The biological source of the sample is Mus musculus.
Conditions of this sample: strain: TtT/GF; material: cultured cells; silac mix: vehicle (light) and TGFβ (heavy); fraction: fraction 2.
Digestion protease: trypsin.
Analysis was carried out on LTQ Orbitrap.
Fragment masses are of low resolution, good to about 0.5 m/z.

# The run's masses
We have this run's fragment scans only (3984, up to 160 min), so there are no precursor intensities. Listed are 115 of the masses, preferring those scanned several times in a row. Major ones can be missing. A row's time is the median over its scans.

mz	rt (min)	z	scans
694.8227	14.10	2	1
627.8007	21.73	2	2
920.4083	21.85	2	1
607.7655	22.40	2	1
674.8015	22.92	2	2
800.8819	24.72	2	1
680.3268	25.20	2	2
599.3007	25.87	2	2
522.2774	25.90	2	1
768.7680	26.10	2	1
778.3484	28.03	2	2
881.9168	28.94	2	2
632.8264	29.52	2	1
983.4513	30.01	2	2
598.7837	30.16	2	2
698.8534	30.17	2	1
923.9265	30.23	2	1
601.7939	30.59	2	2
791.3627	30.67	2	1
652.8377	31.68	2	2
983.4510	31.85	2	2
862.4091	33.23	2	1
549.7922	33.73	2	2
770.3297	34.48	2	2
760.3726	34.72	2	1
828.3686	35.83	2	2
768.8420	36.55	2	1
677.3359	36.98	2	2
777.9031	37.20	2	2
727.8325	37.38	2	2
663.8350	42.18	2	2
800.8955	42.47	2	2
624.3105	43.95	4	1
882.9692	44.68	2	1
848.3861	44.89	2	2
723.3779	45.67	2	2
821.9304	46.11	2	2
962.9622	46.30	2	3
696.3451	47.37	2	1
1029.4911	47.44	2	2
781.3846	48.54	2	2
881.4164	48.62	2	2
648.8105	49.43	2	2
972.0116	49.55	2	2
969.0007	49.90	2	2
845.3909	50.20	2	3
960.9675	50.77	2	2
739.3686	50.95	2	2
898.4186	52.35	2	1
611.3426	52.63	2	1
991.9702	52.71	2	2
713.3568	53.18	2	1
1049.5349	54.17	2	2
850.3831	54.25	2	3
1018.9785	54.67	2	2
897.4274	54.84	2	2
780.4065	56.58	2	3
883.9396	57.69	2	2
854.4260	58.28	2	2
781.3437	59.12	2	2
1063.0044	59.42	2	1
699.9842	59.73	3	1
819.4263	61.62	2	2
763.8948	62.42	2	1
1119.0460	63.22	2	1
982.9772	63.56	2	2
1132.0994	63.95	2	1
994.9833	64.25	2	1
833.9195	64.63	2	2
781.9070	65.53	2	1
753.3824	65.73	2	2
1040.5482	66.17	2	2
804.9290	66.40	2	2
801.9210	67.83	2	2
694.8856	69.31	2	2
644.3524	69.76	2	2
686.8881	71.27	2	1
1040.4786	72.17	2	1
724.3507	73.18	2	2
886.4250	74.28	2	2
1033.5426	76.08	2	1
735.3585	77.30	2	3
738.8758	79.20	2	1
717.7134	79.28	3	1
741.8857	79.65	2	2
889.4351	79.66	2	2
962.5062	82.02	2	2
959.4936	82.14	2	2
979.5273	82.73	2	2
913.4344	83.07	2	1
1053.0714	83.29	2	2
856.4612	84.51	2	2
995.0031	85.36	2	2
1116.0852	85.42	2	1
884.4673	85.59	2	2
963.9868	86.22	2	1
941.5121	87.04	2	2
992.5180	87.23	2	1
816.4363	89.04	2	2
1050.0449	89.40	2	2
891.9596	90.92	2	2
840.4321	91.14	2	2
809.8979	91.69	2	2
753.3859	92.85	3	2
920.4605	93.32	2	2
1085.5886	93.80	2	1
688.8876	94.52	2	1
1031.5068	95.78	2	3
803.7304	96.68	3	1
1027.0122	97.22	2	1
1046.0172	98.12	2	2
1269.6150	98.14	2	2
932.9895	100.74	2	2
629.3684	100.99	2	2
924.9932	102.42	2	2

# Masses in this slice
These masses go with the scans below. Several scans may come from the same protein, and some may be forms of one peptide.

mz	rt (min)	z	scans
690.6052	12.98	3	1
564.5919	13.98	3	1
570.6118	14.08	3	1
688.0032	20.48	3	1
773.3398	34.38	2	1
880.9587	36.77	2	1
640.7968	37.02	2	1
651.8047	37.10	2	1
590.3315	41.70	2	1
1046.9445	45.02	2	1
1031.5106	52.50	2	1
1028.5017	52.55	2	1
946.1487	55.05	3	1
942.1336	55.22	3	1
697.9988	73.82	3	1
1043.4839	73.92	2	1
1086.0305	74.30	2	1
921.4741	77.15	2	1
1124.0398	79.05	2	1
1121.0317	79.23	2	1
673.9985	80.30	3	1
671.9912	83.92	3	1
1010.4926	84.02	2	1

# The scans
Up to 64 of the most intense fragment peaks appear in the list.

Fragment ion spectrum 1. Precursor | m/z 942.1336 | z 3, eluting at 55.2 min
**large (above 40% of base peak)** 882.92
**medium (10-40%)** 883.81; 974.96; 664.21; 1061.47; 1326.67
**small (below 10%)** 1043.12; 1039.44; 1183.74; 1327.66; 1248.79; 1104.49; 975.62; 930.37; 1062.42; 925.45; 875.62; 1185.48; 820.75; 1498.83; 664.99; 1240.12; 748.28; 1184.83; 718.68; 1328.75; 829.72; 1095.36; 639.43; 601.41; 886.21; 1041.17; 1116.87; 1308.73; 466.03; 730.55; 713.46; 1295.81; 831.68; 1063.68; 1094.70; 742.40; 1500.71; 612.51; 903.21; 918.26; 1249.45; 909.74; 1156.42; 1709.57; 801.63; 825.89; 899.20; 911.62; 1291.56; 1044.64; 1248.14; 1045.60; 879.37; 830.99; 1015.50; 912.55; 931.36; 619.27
ID: VTEEC(cam)EEAIPQLVPIGETPDKENVK
Est. probability: 0.90
Peaks accounted for:
1326.67 → y12
664.21 → y12(2+)
882.92 → y16(2+)
974.96 → y18(2+)
1039.44 → y19(2+)
1183.74 → y21(2+)
619.27 → b5
748.28 → b6
1061.47 → b9
1498.83 → b13
1104.49 → b20(2+)
1308.73 → y12-H2O
1062.42 → b9 M+1
1327.66 → y12 M+1

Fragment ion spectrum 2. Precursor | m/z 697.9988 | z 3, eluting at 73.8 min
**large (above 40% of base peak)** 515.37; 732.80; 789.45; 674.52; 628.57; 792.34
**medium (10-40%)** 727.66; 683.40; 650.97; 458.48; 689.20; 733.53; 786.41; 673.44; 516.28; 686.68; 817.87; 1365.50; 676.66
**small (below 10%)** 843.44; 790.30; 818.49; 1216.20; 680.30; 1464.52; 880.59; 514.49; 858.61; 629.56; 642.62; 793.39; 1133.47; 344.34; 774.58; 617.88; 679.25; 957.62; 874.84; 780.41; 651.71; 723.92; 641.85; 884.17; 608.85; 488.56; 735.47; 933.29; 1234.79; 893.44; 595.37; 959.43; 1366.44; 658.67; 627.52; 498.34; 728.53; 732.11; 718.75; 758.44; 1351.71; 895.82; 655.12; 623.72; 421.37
ID: C(cam)FIEEIPDETMVIGNYR(+6)
Est. probability: 0.99
Peaks accounted for:
344.34 → y2
458.48 → y3
515.37 → y4
628.57 → y5
727.66 → y6
858.61 → y7
959.43 → y8
650.97 → y11(2+)
421.37 → b3
679.25 → b5
792.34 → b6
1133.47 → b9
1234.79 → b10
617.88 → b10(2+)
1365.50 → b11
683.40 → b11(2+)
1464.52 → b12
732.80 → b12(2+)
789.45 → b13(2+)
817.87 → b14(2+)
498.34 → y4-NH3
774.58 → b6-H2O
608.85 → b10-H2O(2+)
674.52 → b11-H2O(2+)
723.92 → b12-H2O(2+)
780.41 → b13-H2O(2+)
516.28 → y4 M+1
629.56 → y5 M+1
728.53 → y6 M+1
793.39 → b6 M+1
1366.44 → b11 M+1

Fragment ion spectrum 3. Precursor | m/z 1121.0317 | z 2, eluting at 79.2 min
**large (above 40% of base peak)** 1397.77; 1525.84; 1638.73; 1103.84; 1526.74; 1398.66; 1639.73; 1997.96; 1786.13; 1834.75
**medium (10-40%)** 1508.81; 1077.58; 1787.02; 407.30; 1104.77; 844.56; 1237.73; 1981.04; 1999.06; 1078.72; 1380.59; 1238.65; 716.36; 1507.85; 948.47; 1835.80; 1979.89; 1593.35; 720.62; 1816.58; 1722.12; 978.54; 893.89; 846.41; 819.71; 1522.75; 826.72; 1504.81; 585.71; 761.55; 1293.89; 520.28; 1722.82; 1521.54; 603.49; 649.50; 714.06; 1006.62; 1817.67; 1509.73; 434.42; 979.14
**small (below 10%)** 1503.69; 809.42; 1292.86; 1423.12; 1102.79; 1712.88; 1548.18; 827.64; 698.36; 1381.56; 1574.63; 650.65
ID: LGDGLFLQC(cam)C(cam)EEVAELYPK
Est. probability: 0.99
Peaks accounted for:
407.30 → y3
520.28 → y4
649.50 → y5
720.62 → y6
819.71 → y7
948.47 → y8
1077.58 → y9
1237.73 → y10
1397.77 → y11
1525.84 → y12
1638.73 → y13
1786.13 → y14
978.54 → y16(2+)
603.49 → b6
716.36 → b7
844.56 → b8
1521.54 → b13
1834.75 → b16
1997.96 → b17
1380.59 → y11-NH3
698.36 → b7-H2O
1503.69 → b13-H2O
1504.81 → b13-NH3
1574.63 → b14-H2O
1979.89 → b17-H2O
1078.72 → y9 M+1
1238.65 → y10 M+1
1381.56 → y11-NH3 M+1
1398.66 → y11 M+1
1526.74 → y12 M+1
1639.73 → y13 M+1
1787.02 → y14 M+1
1835.80 → b16 M+1
1999.06 → b17 M+1

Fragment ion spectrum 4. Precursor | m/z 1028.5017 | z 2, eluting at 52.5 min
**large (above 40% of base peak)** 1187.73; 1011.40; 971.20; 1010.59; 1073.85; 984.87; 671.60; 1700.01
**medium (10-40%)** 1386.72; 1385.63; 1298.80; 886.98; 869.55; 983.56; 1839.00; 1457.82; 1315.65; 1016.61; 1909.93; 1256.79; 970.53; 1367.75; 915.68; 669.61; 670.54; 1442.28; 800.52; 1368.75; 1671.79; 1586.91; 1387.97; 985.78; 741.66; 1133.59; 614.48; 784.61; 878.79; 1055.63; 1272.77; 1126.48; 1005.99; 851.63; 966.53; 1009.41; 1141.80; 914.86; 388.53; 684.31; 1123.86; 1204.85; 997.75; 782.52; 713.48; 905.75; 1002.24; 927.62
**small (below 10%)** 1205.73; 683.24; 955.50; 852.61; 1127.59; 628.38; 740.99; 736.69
ID: LAVWEAAQNGTDEGPEGLAK
Est. probability: 0.99
Peaks accounted for:
388.53 → y4
614.48 → y6
671.60 → y7
800.52 → y8
915.68 → y9
1016.61 → y10
1073.85 → y11
1187.73 → y12
1315.65 → y13
1386.72 → y14
1457.82 → y15
1586.91 → y16
886.98 → y17(2+)
741.66 → b7
869.55 → b8
983.56 → b9
1141.80 → b11
1256.79 → b12
1385.63 → b13
1839.00 → b18
1909.93 → b19
782.52 → y8-H2O
1055.63 → y11-H2O
851.63 → b8-H2O
966.53 → b9-NH3
1367.75 → b13-H2O
713.48 → a7
955.50 → a9

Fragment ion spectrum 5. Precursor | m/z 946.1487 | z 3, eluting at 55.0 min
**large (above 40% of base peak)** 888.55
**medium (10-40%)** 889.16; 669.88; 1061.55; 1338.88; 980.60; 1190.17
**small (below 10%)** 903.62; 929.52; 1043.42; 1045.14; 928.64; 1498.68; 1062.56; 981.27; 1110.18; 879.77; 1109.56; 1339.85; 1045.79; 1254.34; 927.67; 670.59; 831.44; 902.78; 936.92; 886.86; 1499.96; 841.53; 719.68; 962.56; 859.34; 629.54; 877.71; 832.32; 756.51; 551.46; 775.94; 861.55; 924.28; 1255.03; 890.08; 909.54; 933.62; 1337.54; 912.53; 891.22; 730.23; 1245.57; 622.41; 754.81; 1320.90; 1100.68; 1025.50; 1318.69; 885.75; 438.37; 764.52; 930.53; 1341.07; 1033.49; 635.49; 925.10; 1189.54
Relative to scan 1, this peptide measures about 12.05 Da heavier. Recurring here: that scan's b9 and b13. Shifted by that mass, divided by the ion's charge: scan 1's y12 to 1338.88, y12(2+) to 669.88, y16(2+) to 888.55, y18(2+) to 980.60, y19(2+) to 1045.14.
ID: VTEEC(cam)EEAIPQLVPIGETPDK(+6)ENVK(+6)
Est. probability: 0.99
Peaks accounted for:
629.54 → y5
841.53 → y7
1338.88 → y12
669.88 → y12(2+)
719.68 → y13(2+)
888.55 → y16(2+)
980.60 → y18(2+)
1045.14 → y19(2+)
1109.56 → y20(2+)
1254.34 → y22(2+)
1061.55 → b9
1498.68 → b13
859.34 → b7-H2O
1043.42 → b9-H2O
1062.56 → b9 M+1
1339.85 → y12 M+1

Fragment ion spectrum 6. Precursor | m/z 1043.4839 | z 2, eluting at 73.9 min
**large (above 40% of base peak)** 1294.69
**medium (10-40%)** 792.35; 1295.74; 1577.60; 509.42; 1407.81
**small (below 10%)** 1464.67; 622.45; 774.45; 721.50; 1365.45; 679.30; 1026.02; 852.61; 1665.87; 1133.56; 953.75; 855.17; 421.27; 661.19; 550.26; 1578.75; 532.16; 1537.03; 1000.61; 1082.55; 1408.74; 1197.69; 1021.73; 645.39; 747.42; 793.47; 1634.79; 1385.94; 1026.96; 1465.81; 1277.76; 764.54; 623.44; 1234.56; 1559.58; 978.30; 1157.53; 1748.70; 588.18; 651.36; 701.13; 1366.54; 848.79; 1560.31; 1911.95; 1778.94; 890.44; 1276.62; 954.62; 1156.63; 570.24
Against scan 2, this peptide measures about 6.02 Da lighter. Shared peaks include scan 2's b3, b5, b6, b9, b11 and b12. Moved by the same mass: that scan's y4 to 509.42, y5 to 622.45, y6 to 721.50, y7 to 852.61, y8 to 953.75.
ID: C(cam)FIEEIPDETMVIGNYR
Est. probability: 0.99
Peaks accounted for:
509.42 → y4
622.45 → y5
721.50 → y6
852.61 → y7
953.75 → y8
1082.55 → y9
1197.69 → y10
1294.69 → y11
1407.81 → y12
1537.03 → y13
1665.87 → y14
421.27 → b3
550.26 → b4
679.30 → b5
792.35 → b6
1133.56 → b9
1365.45 → b11
1464.67 → b12
1577.60 → b13
1634.79 → b14
1911.95 → b16
532.16 → b4-H2O
661.19 → b5-H2O
774.45 → b6-H2O
623.44 → y5 M+1
793.47 → b6 M+1
954.62 → y8 M+1
1295.74 → y11 M+1
1366.54 → b11 M+1
1408.74 → y12 M+1
1465.81 → b12 M+1
1578.75 → b13 M+1

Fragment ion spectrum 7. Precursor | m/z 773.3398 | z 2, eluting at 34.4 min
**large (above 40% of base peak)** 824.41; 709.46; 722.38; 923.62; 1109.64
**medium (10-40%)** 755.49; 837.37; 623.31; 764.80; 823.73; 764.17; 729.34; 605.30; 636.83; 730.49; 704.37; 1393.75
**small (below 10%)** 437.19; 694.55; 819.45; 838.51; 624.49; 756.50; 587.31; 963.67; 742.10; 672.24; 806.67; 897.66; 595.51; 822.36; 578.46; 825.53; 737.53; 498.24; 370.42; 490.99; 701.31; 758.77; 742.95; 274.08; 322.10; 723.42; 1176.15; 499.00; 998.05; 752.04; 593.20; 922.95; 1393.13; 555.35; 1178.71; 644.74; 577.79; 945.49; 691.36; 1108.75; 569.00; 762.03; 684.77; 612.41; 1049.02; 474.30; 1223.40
ID: SGEYWVDPNQGC(cam)K(+6)
Est. probability: 0.99
Peaks accounted for:
498.24 → y4
612.41 → y5
709.46 → y6
824.41 → y7
923.62 → y8
1109.64 → y9
555.35 → y9(2+)
636.83 → y10(2+)
274.08 → b3
437.19 → b4
623.31 → b5
722.38 → b6
837.37 → b7
1393.75 → b12
691.36 → y6-H2O
605.30 → b5-H2O
704.37 → b6-H2O
819.45 → b7-H2O
764.17 → prec-H2O(2+)
624.49 → b5 M+1
723.42 → b6 M+1
825.53 → y7 M+1
838.51 → b7 M+1

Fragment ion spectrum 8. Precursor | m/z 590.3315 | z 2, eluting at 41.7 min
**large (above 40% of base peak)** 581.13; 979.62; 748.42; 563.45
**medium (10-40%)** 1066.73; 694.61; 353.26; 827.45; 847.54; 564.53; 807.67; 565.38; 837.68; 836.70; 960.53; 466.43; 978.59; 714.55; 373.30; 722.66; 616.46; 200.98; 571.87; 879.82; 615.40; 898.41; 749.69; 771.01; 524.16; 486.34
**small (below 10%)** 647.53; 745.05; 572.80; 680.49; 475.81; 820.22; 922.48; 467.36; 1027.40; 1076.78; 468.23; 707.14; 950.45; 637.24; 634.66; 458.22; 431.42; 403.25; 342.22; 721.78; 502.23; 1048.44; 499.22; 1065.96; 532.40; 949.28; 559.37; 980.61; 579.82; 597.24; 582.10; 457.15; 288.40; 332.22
ID: ISGDLEVLAEK(+6)
Est. probability: 0.99
Peaks accounted for:
353.26 → y3
466.43 → y4
694.61 → y6
807.67 → y7
922.48 → y8
979.62 → y9
1066.73 → y10
373.30 → b4
486.34 → b5
615.40 → b6
714.55 → b7
827.45 → b8
898.41 → b9
597.24 → b6-H2O
581.13 → prec-H2O(2+)
980.61 → y9 M+1

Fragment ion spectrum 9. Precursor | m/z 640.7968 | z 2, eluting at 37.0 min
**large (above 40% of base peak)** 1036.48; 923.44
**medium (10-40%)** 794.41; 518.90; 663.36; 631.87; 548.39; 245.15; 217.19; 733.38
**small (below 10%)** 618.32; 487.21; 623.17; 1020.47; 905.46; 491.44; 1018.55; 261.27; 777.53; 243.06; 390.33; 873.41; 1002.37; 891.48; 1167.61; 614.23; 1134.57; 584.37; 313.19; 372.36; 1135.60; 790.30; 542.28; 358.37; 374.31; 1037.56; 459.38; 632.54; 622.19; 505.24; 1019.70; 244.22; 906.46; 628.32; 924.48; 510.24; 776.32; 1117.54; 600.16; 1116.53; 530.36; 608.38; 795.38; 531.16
ID: LMIEMDGTENK
Est. probability: 0.99
Peaks accounted for:
261.27 → y2
390.33 → y3
491.44 → y4
548.39 → y5
663.36 → y6
794.41 → y7
923.44 → y8
1036.48 → y9
518.90 → y9(2+)
1167.61 → y10
584.37 → y10(2+)
245.15 → b2
358.37 → b3
487.21 → b4
618.32 → b5
733.38 → b6
790.30 → b7
891.48 → b8
1020.47 → b9
1134.57 → b10
372.36 → y3-H2O
530.36 → y5-H2O
905.46 → y8-H2O
1018.55 → y9-H2O
873.41 → b8-H2O
1002.37 → b9-H2O
1116.53 → b10-H2O
217.19 → a2
631.87 → prec-H2O(2+)
795.38 → y7 M+1
924.48 → y8 M+1
1019.70 → y9-H2O M+1
1037.56 → y9 M+1
1135.60 → b10 M+1

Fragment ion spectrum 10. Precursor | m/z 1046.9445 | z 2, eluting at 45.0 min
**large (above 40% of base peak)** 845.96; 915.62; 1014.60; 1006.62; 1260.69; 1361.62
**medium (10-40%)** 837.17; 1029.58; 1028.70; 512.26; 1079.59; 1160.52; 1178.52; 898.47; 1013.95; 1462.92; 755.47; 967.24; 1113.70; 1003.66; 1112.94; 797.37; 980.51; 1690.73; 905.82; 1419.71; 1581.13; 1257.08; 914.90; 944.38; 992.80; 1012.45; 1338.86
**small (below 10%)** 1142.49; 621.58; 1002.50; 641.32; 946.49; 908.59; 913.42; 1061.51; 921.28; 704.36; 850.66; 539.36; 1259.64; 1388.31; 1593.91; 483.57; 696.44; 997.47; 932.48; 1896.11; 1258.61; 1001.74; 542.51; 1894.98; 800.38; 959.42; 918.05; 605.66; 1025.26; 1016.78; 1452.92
ID: SADEPMTTFVVC(cam)NEC(cam)GNR(+6)
Est. probability: 0.99
Peaks accounted for:
512.26 → y4
641.32 → y5
755.47 → y6
915.62 → y7
1014.60 → y8
1113.70 → y9
1260.69 → y10
1361.62 → y11
1462.92 → y12
1593.91 → y13
797.37 → y13(2+)
1690.73 → y14
845.96 → y14(2+)
1003.66 → y17(2+)
980.51 → b9
1079.59 → b10
1178.52 → b11
1338.86 → b12
1452.92 → b13
898.47 → y7-NH3
997.47 → y8-NH3
837.17 → y14-H2O(2+)
1061.51 → b10-H2O
1160.52 → b11-H2O
1894.98 → b17-H2O
704.36 → a7
1896.11 → b17-H2O M+1

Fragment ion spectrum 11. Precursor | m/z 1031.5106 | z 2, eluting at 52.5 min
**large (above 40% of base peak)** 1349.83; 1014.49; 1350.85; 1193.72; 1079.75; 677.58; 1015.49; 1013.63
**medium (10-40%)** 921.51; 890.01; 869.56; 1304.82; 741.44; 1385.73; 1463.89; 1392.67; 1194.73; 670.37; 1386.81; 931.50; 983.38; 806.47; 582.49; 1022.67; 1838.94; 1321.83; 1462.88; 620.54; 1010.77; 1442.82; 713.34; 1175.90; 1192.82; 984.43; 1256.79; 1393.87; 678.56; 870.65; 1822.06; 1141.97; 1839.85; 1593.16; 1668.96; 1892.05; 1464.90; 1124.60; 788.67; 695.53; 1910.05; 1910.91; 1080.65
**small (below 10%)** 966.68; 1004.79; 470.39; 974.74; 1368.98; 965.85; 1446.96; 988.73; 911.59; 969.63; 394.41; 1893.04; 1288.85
Against scan 4, the neutral mass is about 6.02 Da heavier. Recurring here: scan 4's b7, b8, b9, b12, b13, b18 and b19. Shifted by that mass: scan 4's y4 to 394.41, y6 to 620.54, y7 to 677.58, y8 to 806.47, y9 to 921.51.
ID: LAVWEAAQNGTDEGPEGLAK(+6)
Est. probability: 0.99
Peaks accounted for:
394.41 → y4
620.54 → y6
677.58 → y7
806.47 → y8
921.51 → y9
1079.75 → y11
1193.72 → y12
1321.83 → y13
1392.67 → y14
1463.89 → y15
890.01 → y17(2+)
470.39 → b4
670.37 → b6
741.44 → b7
869.56 → b8
983.38 → b9
1256.79 → b12
1385.73 → b13
1442.82 → b14
1668.96 → b16
1838.94 → b18
1910.05 → b19
966.68 → b9-NH3
1124.60 → b11-NH3
1892.05 → b19-H2O
713.34 → a7
678.56 → y7 M+1
870.65 → b8 M+1
984.43 → b9 M+1
1080.65 → y11 M+1
1194.73 → y12 M+1
1386.81 → b13 M+1
1393.87 → y14 M+1
1464.90 → y15 M+1
1839.85 → b18 M+1
1893.04 → b19-H2O M+1
1910.91 → b19 M+1

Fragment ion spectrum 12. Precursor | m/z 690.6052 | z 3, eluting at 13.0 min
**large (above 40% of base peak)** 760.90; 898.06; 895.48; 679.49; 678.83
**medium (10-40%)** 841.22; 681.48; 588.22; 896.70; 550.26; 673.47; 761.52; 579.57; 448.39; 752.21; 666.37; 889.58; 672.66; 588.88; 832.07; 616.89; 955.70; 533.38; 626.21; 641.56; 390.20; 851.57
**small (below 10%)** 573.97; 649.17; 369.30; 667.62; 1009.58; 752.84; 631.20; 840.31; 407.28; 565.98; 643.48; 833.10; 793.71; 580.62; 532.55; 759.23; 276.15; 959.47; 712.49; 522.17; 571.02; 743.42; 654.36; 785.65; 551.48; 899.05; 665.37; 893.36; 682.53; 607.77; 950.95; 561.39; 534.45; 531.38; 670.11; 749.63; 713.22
ID: C(cam)DNC(cam)PYNHNPDQADTDK(+6)
Est. probability: 0.99
Peaks accounted for:
369.30 → y3
895.48 → y8
448.39 → y8(2+)
1009.58 → y9
573.97 → y10(2+)
712.49 → y12(2+)
760.90 → y13(2+)
841.22 → y14(2+)
898.06 → y15(2+)
955.70 → y16(2+)
276.15 → b2
390.20 → b3
550.26 → b4
531.38 → b8(2+)
588.22 → b9(2+)
793.71 → b13(2+)
851.57 → b14(2+)
959.47 → b16(2+)
665.37 → y6-H2O
666.37 → y6-NH3

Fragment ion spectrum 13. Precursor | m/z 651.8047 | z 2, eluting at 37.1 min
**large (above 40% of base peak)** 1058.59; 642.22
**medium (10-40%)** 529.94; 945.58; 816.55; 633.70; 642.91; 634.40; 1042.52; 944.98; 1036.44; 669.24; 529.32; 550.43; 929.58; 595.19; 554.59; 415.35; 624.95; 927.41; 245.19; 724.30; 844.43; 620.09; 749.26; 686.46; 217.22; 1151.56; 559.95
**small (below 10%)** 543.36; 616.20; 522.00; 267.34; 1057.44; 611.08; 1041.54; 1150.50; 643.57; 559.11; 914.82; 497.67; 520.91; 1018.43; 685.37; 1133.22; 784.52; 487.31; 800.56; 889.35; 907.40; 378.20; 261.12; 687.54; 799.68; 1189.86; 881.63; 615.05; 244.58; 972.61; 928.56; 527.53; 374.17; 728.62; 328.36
Against scan 9, the neutral mass is about 22.02 Da heavier. Shared peaks include scan 9's b2 and b4. Moved by the same mass, divided by the ion's charge: that scan's y7 to 816.55, y8 to 945.58, y9 to 1058.59, y9(2+) to 529.94.
ID: LMIEM(ox)DGTENK(+6)
Est. probability: 0.98
Peaks accounted for:
267.34 → y2
554.59 → y5
669.24 → y6
816.55 → y7
945.58 → y8
1058.59 → y9
529.94 → y9(2+)
245.19 → b2
487.31 → b4
634.40 → b5
749.26 → b6
907.40 → b8
1036.44 → b9
1150.50 → b10
378.20 → y3-H2O
927.41 → y8-H2O
1041.54 → y9-NH3
889.35 → b8-H2O
1018.43 → b9-H2O
217.22 → a2
642.91 → prec-H2O(2+)

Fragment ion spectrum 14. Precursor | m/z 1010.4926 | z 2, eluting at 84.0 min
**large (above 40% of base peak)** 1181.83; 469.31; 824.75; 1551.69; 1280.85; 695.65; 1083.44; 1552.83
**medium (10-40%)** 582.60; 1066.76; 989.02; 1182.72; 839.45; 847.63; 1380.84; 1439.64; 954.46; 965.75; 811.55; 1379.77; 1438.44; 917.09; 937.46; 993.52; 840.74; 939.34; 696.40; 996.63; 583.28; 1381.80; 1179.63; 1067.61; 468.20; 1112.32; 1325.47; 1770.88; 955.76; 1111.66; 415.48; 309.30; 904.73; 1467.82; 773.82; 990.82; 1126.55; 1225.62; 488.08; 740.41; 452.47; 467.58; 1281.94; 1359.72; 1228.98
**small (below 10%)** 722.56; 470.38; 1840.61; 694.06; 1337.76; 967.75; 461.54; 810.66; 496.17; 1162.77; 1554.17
ID: YYGGAEVVDEIELLC(cam)QR(+6)
Est. probability: 0.99
Peaks accounted for:
309.30 → y2
469.31 → y3
582.60 → y4
695.65 → y5
824.75 → y6
937.46 → y7
1066.76 → y8
1181.83 → y9
1280.85 → y10
1379.77 → y11
847.63 → y15(2+)
740.41 → b7
839.45 → b8
954.46 → b9
1083.44 → b10
1325.47 → b12
1551.69 → b14
722.56 → b7-H2O
470.38 → y3 M+1
1067.61 → y8 M+1
1182.72 → y9 M+1
1281.94 → y10 M+1
1552.83 → b14 M+1

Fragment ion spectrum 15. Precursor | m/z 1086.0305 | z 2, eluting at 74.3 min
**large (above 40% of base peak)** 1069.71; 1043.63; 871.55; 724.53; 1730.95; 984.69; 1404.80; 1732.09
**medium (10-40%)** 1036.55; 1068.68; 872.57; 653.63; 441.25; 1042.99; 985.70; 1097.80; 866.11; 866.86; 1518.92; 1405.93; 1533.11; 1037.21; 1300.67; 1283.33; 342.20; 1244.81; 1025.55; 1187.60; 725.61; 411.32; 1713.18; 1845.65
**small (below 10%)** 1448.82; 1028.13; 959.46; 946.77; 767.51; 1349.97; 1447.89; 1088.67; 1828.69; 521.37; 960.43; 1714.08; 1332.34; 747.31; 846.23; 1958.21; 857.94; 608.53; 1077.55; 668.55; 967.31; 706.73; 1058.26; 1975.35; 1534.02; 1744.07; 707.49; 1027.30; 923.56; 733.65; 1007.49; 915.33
ID: VPEDPTQC(cam)FLLFANQTER(+6)
Est. probability: 0.99
Peaks accounted for:
411.32 → y3
653.63 → y5
724.53 → y6
871.55 → y7
984.69 → y8
1097.80 → y9
1244.81 → y10
1404.80 → y11
1533.11 → y12
1730.95 → y14
866.11 → y14(2+)
923.56 → y15(2+)
1036.55 → y17(2+)
441.25 → b4
767.51 → b7
1187.60 → b10
1300.67 → b11
1447.89 → b12
1518.92 → b13
1958.21 → y16-NH3
1744.07 → b15-NH3
725.61 → y6 M+1
872.57 → y7 M+1
985.70 → y8 M+1
1405.93 → y11 M+1
1534.02 → y12 M+1
1732.09 → y14 M+1

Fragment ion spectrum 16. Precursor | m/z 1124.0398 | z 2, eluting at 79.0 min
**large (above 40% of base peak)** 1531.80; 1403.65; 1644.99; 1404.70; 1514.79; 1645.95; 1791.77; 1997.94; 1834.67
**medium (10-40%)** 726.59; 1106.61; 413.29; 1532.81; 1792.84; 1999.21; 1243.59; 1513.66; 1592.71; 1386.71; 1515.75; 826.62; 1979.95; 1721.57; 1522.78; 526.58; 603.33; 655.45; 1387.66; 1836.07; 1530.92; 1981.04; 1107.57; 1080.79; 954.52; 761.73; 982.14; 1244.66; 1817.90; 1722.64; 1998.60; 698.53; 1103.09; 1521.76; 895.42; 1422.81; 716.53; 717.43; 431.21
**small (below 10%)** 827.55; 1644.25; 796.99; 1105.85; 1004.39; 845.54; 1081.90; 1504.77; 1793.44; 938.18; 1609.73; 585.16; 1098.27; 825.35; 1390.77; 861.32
Against scan 3, this peptide measures about 6.02 Da heavier. Shared peaks include that scan's b6, b7, b13, b16 and b17. Moved by the same mass: scan 3's y3 to 413.29, y4 to 526.58, y5 to 655.45, y6 to 726.59, y7 to 825.35.
ID: LGDGLFLQC(cam)C(cam)EEVAELYPK(+6)
Est. probability: 0.99
Peaks accounted for:
413.29 → y3
526.58 → y4
655.45 → y5
726.59 → y6
825.35 → y7
954.52 → y8
1243.59 → y10
1403.65 → y11
1531.80 → y12
1644.99 → y13
1791.77 → y14
603.33 → b6
716.53 → b7
1004.39 → b9
1422.81 → b12
1521.76 → b13
1592.71 → b14
1721.57 → b15
1834.67 → b16
1997.94 → b17
1386.71 → y11-NH3
1513.66 → y12-H2O
585.16 → b6-H2O
698.53 → b7-H2O
826.62 → b8-H2O
1504.77 → b13-NH3
1817.90 → b16-NH3
1979.95 → b17-H2O
1244.66 → y10 M+1
1387.66 → y11-NH3 M+1
1404.70 → y11 M+1
1532.81 → y12 M+1
1645.95 → y13 M+1
1722.64 → b15 M+1
1792.84 → y14 M+1
1981.04 → b17-H2O M+1

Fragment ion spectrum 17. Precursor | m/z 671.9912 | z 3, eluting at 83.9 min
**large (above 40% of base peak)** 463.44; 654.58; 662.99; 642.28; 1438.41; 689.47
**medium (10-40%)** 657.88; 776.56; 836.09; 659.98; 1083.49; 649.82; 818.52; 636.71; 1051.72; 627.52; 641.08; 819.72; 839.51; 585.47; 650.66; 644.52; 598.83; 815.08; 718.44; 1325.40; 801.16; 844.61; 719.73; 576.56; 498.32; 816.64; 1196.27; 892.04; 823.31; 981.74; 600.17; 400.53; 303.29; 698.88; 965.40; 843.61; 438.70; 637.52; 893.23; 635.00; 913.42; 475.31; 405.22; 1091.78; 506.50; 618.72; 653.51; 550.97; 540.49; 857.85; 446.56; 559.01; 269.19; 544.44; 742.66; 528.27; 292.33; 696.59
Against scan 14, the neutral mass is about 6.02 Da lighter. Recurring here: that scan's b8 and b10. Shifted by that mass: that scan's y2 to 303.29, y3 to 463.44, y4 to 576.56, y5 to 689.47, y6 to 818.52.
ID: YYGGAEVVDEIELLC(cam)QR
Est. probability: 0.99
Peaks accounted for:
303.29 → y2
463.44 → y3
576.56 → y4
689.47 → y5
818.52 → y6
844.61 → y15(2+)
839.51 → b8
1083.49 → b10
598.83 → b11(2+)
776.56 → b14(2+)
654.58 → b12-H2O(2+)

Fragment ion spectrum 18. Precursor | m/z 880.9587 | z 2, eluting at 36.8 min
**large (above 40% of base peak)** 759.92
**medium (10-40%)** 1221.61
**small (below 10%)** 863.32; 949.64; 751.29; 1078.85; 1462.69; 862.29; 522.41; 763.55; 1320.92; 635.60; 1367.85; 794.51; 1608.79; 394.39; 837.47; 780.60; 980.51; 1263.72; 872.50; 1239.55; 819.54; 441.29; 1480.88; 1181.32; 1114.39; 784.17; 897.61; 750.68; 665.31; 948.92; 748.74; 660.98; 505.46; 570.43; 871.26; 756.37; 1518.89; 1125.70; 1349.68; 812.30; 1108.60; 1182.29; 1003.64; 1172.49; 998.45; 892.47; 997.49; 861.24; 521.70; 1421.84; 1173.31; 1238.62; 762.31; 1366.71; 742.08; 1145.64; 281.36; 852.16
ID: ELPTGGQEGEQLQLQK(+6)
Est. probability: 0.99
Peaks accounted for:
394.39 → y3
522.41 → y4
635.60 → y5
763.55 → y6
949.64 → y8
1078.85 → y9
1263.72 → y11
1320.92 → y12
759.92 → y14(2+)
441.29 → b4
1239.55 → b12
1367.85 → b13
1480.88 → b14
1608.79 → b15
751.29 → y14-H2O(2+)
794.51 → b8-H2O
980.51 → b10-H2O
1221.61 → b12-H2O
1462.69 → b14-H2O

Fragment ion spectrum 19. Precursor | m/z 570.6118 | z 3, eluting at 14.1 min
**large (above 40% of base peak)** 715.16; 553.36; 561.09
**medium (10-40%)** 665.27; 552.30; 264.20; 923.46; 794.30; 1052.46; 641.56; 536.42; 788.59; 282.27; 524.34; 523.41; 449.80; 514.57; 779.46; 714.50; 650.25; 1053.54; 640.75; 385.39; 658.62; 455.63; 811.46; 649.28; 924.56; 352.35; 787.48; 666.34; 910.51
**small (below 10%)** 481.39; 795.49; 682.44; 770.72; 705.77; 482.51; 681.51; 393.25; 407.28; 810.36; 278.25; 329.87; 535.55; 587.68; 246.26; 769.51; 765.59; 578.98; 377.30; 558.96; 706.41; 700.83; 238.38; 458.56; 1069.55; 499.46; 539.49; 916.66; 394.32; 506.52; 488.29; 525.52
ID: R(+6)DEEEEEEK(+6)LEEK(+6)
Est. probability: 0.99
Peaks accounted for:
282.27 → y2
524.34 → y4
658.62 → y5
329.87 → y5(2+)
787.48 → y6
916.66 → y7
523.41 → y8(2+)
278.25 → b2
407.28 → b3
536.42 → b4
665.27 → b5
794.30 → b6
923.46 → b7
1052.46 → b8
650.25 → b10(2+)
715.16 → b11(2+)
779.46 → b12(2+)
264.20 → y2-H2O
393.25 → y3-H2O
769.51 → y6-H2O
385.39 → y6-H2O(2+)
578.98 → y9-H2O(2+)
765.59 → y12-H2O(2+)
641.56 → b10-H2O(2+) or y5-NH3
525.52 → y4 M+1
666.34 → b5 M+1
795.49 → b6 M+1
924.56 → b7 M+1
1053.54 → b8 M+1

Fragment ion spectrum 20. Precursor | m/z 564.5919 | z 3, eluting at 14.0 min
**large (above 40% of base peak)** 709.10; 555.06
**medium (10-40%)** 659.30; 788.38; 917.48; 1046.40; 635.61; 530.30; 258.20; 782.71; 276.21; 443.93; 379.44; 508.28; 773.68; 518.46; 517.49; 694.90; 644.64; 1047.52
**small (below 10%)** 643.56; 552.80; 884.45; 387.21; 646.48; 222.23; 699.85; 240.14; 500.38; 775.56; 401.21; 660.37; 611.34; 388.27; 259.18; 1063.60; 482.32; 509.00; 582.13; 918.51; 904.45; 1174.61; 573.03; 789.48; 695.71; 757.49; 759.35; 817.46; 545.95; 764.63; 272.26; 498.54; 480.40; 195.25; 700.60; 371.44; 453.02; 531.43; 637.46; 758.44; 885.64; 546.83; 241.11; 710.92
ID: RDEEEEEEKLEEK
Est. probability: 0.99
Peaks accounted for:
276.21 → y2
518.46 → y4
646.48 → y5
775.56 → y6
904.45 → y7
453.02 → y7(2+)
517.49 → y8(2+)
710.92 → y11(2+)
272.26 → b2
401.21 → b3
530.30 → b4
659.30 → b5
788.38 → b6
917.48 → b7
1046.40 → b8
1174.61 → b9
644.64 → b10(2+)
709.10 → b11(2+)
773.68 → b12(2+)
258.20 → y2-H2O
387.21 → y3-H2O
500.38 → y4-H2O
757.49 → y6-H2O
379.44 → y6-H2O(2+)
443.93 → y7-H2O(2+)
508.28 → y8-H2O(2+)
635.61 → b10-H2O(2+)
699.85 → b11-H2O(2+)
531.43 → b4 M+1
660.37 → b5 M+1
789.48 → b6 M+1
918.51 → b7 M+1
1047.52 → b8 M+1

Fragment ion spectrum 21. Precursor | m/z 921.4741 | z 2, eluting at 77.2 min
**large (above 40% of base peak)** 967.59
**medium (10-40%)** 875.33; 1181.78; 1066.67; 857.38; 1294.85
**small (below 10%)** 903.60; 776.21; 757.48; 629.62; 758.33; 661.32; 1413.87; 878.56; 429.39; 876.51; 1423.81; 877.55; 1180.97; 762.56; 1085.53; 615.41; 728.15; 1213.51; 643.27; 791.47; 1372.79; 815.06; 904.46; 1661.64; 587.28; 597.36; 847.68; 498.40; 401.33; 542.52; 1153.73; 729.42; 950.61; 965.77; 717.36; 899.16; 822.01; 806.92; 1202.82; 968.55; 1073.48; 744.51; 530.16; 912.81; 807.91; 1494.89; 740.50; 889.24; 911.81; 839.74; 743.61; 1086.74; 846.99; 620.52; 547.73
ID: MESAELDVPIQSIFTR(+6)
Est. probability: 0.99
Peaks accounted for:
429.39 → y3
629.62 → y5
757.48 → y6
967.59 → y8
1066.67 → y9
1181.78 → y10
1294.85 → y11
1423.81 → y12
661.32 → b6
776.21 → b7
875.33 → b8
1085.53 → b10
1213.51 → b11
1413.87 → b13
643.27 → b6-H2O
857.38 → b8-H2O
876.51 → b8 M+1
968.55 → y8 M+1

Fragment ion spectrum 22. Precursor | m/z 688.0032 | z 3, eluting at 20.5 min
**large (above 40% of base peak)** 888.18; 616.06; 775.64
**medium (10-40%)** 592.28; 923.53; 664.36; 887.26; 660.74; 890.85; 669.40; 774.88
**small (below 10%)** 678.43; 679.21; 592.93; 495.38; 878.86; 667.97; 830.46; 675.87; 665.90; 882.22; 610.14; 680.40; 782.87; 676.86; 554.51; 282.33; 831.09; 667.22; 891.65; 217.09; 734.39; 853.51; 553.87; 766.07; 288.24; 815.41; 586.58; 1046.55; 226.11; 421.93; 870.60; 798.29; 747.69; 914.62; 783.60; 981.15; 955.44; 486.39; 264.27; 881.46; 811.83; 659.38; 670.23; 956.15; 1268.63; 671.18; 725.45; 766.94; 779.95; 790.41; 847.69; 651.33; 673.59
ID: TDAPQPDVK(+6)DEEGK(+6)EEEK(+6)
Est. probability: 0.99
Peaks accounted for:
282.33 → y2
669.40 → y11(2+)
775.64 → y13(2+)
888.18 → y15(2+)
923.53 → y16(2+)
616.06 → y16(3+)
981.15 → y17(2+)
217.09 → b2
288.24 → b3
725.45 → b7
890.85 → b16(2+)
955.44 → b17(2+)
592.28 → b6-H2O or y15(3+)
660.74 → y11-H2O(2+) or y11-NH3(2+)

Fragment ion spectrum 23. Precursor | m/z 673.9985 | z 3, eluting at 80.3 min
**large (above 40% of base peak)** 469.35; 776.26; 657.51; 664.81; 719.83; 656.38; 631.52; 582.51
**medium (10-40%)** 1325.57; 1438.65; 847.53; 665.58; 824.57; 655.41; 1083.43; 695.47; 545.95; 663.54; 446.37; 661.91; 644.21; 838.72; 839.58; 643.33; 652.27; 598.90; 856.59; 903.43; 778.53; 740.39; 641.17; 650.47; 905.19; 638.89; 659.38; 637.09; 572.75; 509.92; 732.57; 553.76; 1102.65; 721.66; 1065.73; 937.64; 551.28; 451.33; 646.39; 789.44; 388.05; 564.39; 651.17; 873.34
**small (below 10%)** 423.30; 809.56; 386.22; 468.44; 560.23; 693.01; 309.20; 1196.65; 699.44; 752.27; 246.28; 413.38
Same neutral mass as scan 14, in a different charge state, but 4 min earlier. The peaks in common include that scan's b12, y2, y3, y4, y5, y6, y7 and y15(2+).
ID: YYGGAEVVDEIELLC(cam)QR(+6)
Est. probability: 0.99
Peaks accounted for:
309.20 → y2
469.35 → y3
582.51 → y4
695.47 → y5
824.57 → y6
937.64 → y7
847.53 → y15(2+)
740.39 → b7
1083.43 → b10
1196.65 → b11
598.90 → b11(2+)
1325.57 → b12
663.54 → b12(2+)
1438.65 → b13
719.83 → b13(2+)
776.26 → b14(2+)
856.59 → b15(2+)
451.33 → y3-H2O
564.39 → y4-H2O
423.30 → b4-H2O
641.17 → y10(2+) or b6

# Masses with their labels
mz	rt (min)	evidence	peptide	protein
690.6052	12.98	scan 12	C(cam)DNC(cam)PYNHNPDQADTDK(+6)	Thbs1
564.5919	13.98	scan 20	RDEEEEEEKLEEK	Canx
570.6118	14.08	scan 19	R(+6)DEEEEEEK(+6)LEEK(+6)	Canx
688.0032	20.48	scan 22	TDAPQPDVK(+6)DEEGK(+6)EEEK(+6)	Canx
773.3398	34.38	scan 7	SGEYWVDPNQGC(cam)K(+6)	Col3a1
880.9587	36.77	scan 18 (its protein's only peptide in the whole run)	ELPTGGQEGEQLQLQK(+6)	Snap47 (rests on one peptide)
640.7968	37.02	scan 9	LMIEMDGTENK	Eno1
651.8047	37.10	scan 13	LMIEM(ox)DGTENK(+6)	Eno1
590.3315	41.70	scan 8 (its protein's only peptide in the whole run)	ISGDLEVLAEK(+6)	Anp32a (or a close relative) (rests on one peptide)
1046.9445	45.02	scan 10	SADEPMTTFVVC(cam)NEC(cam)GNR(+6)	Tcea1
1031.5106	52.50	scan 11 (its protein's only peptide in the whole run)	LAVWEAAQNGTDEGPEGLAK(+6)	Ubap2 (rests on one peptide)
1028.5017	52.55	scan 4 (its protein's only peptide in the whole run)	LAVWEAAQNGTDEGPEGLAK	Ubap2 (rests on one peptide)
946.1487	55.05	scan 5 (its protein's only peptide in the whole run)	VTEEC(cam)EEAIPQLVPIGETPDK(+6)ENVK(+6)	Rsl1d1 (rests on one peptide)
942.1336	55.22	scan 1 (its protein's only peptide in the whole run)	VTEEC(cam)EEAIPQLVPIGETPDKENVK	Rsl1d1 (rests on one peptide)
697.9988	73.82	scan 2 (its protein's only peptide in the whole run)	C(cam)FIEEIPDETMVIGNYR(+6)	Tmed4 (or a close relative) (rests on one peptide)
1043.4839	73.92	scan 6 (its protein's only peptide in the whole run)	C(cam)FIEEIPDETMVIGNYR	Tmed4 (or a close relative) (rests on one peptide)
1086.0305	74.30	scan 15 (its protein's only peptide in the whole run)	VPEDPTQC(cam)FLLFANQTER(+6)	Cyb5r1 (rests on one peptide)
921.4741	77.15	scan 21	MESAELDVPIQSIFTR(+6)	Thbs1
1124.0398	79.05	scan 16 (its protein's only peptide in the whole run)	LGDGLFLQC(cam)C(cam)EEVAELYPK(+6)	Idh3b (rests on one peptide)
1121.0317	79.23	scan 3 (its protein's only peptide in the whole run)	LGDGLFLQC(cam)C(cam)EEVAELYPK	Idh3b (rests on one peptide)
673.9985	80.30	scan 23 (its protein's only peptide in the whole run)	YYGGAEVVDEIELLC(cam)QR(+6)	Shmt2 (rests on one peptide)
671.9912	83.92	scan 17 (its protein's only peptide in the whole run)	YYGGAEVVDEIELLC(cam)QR	Shmt2 (rests on one peptide)
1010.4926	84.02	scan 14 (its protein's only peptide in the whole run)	YYGGAEVVDEIELLC(cam)QR(+6)	Shmt2 (rests on one peptide)

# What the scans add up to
- Scans 12 and 21: 2 peptides of Thrombospondin-1 (Thbs1, P35441). These scans cover residues 174-189 and 774-790 of its 1170 residues.
- Scans 19, 20 and 22: 2 peptides of Calnexin (Canx, P35564). These scans cover residues 518-535 and 538-550 of its 591 residues.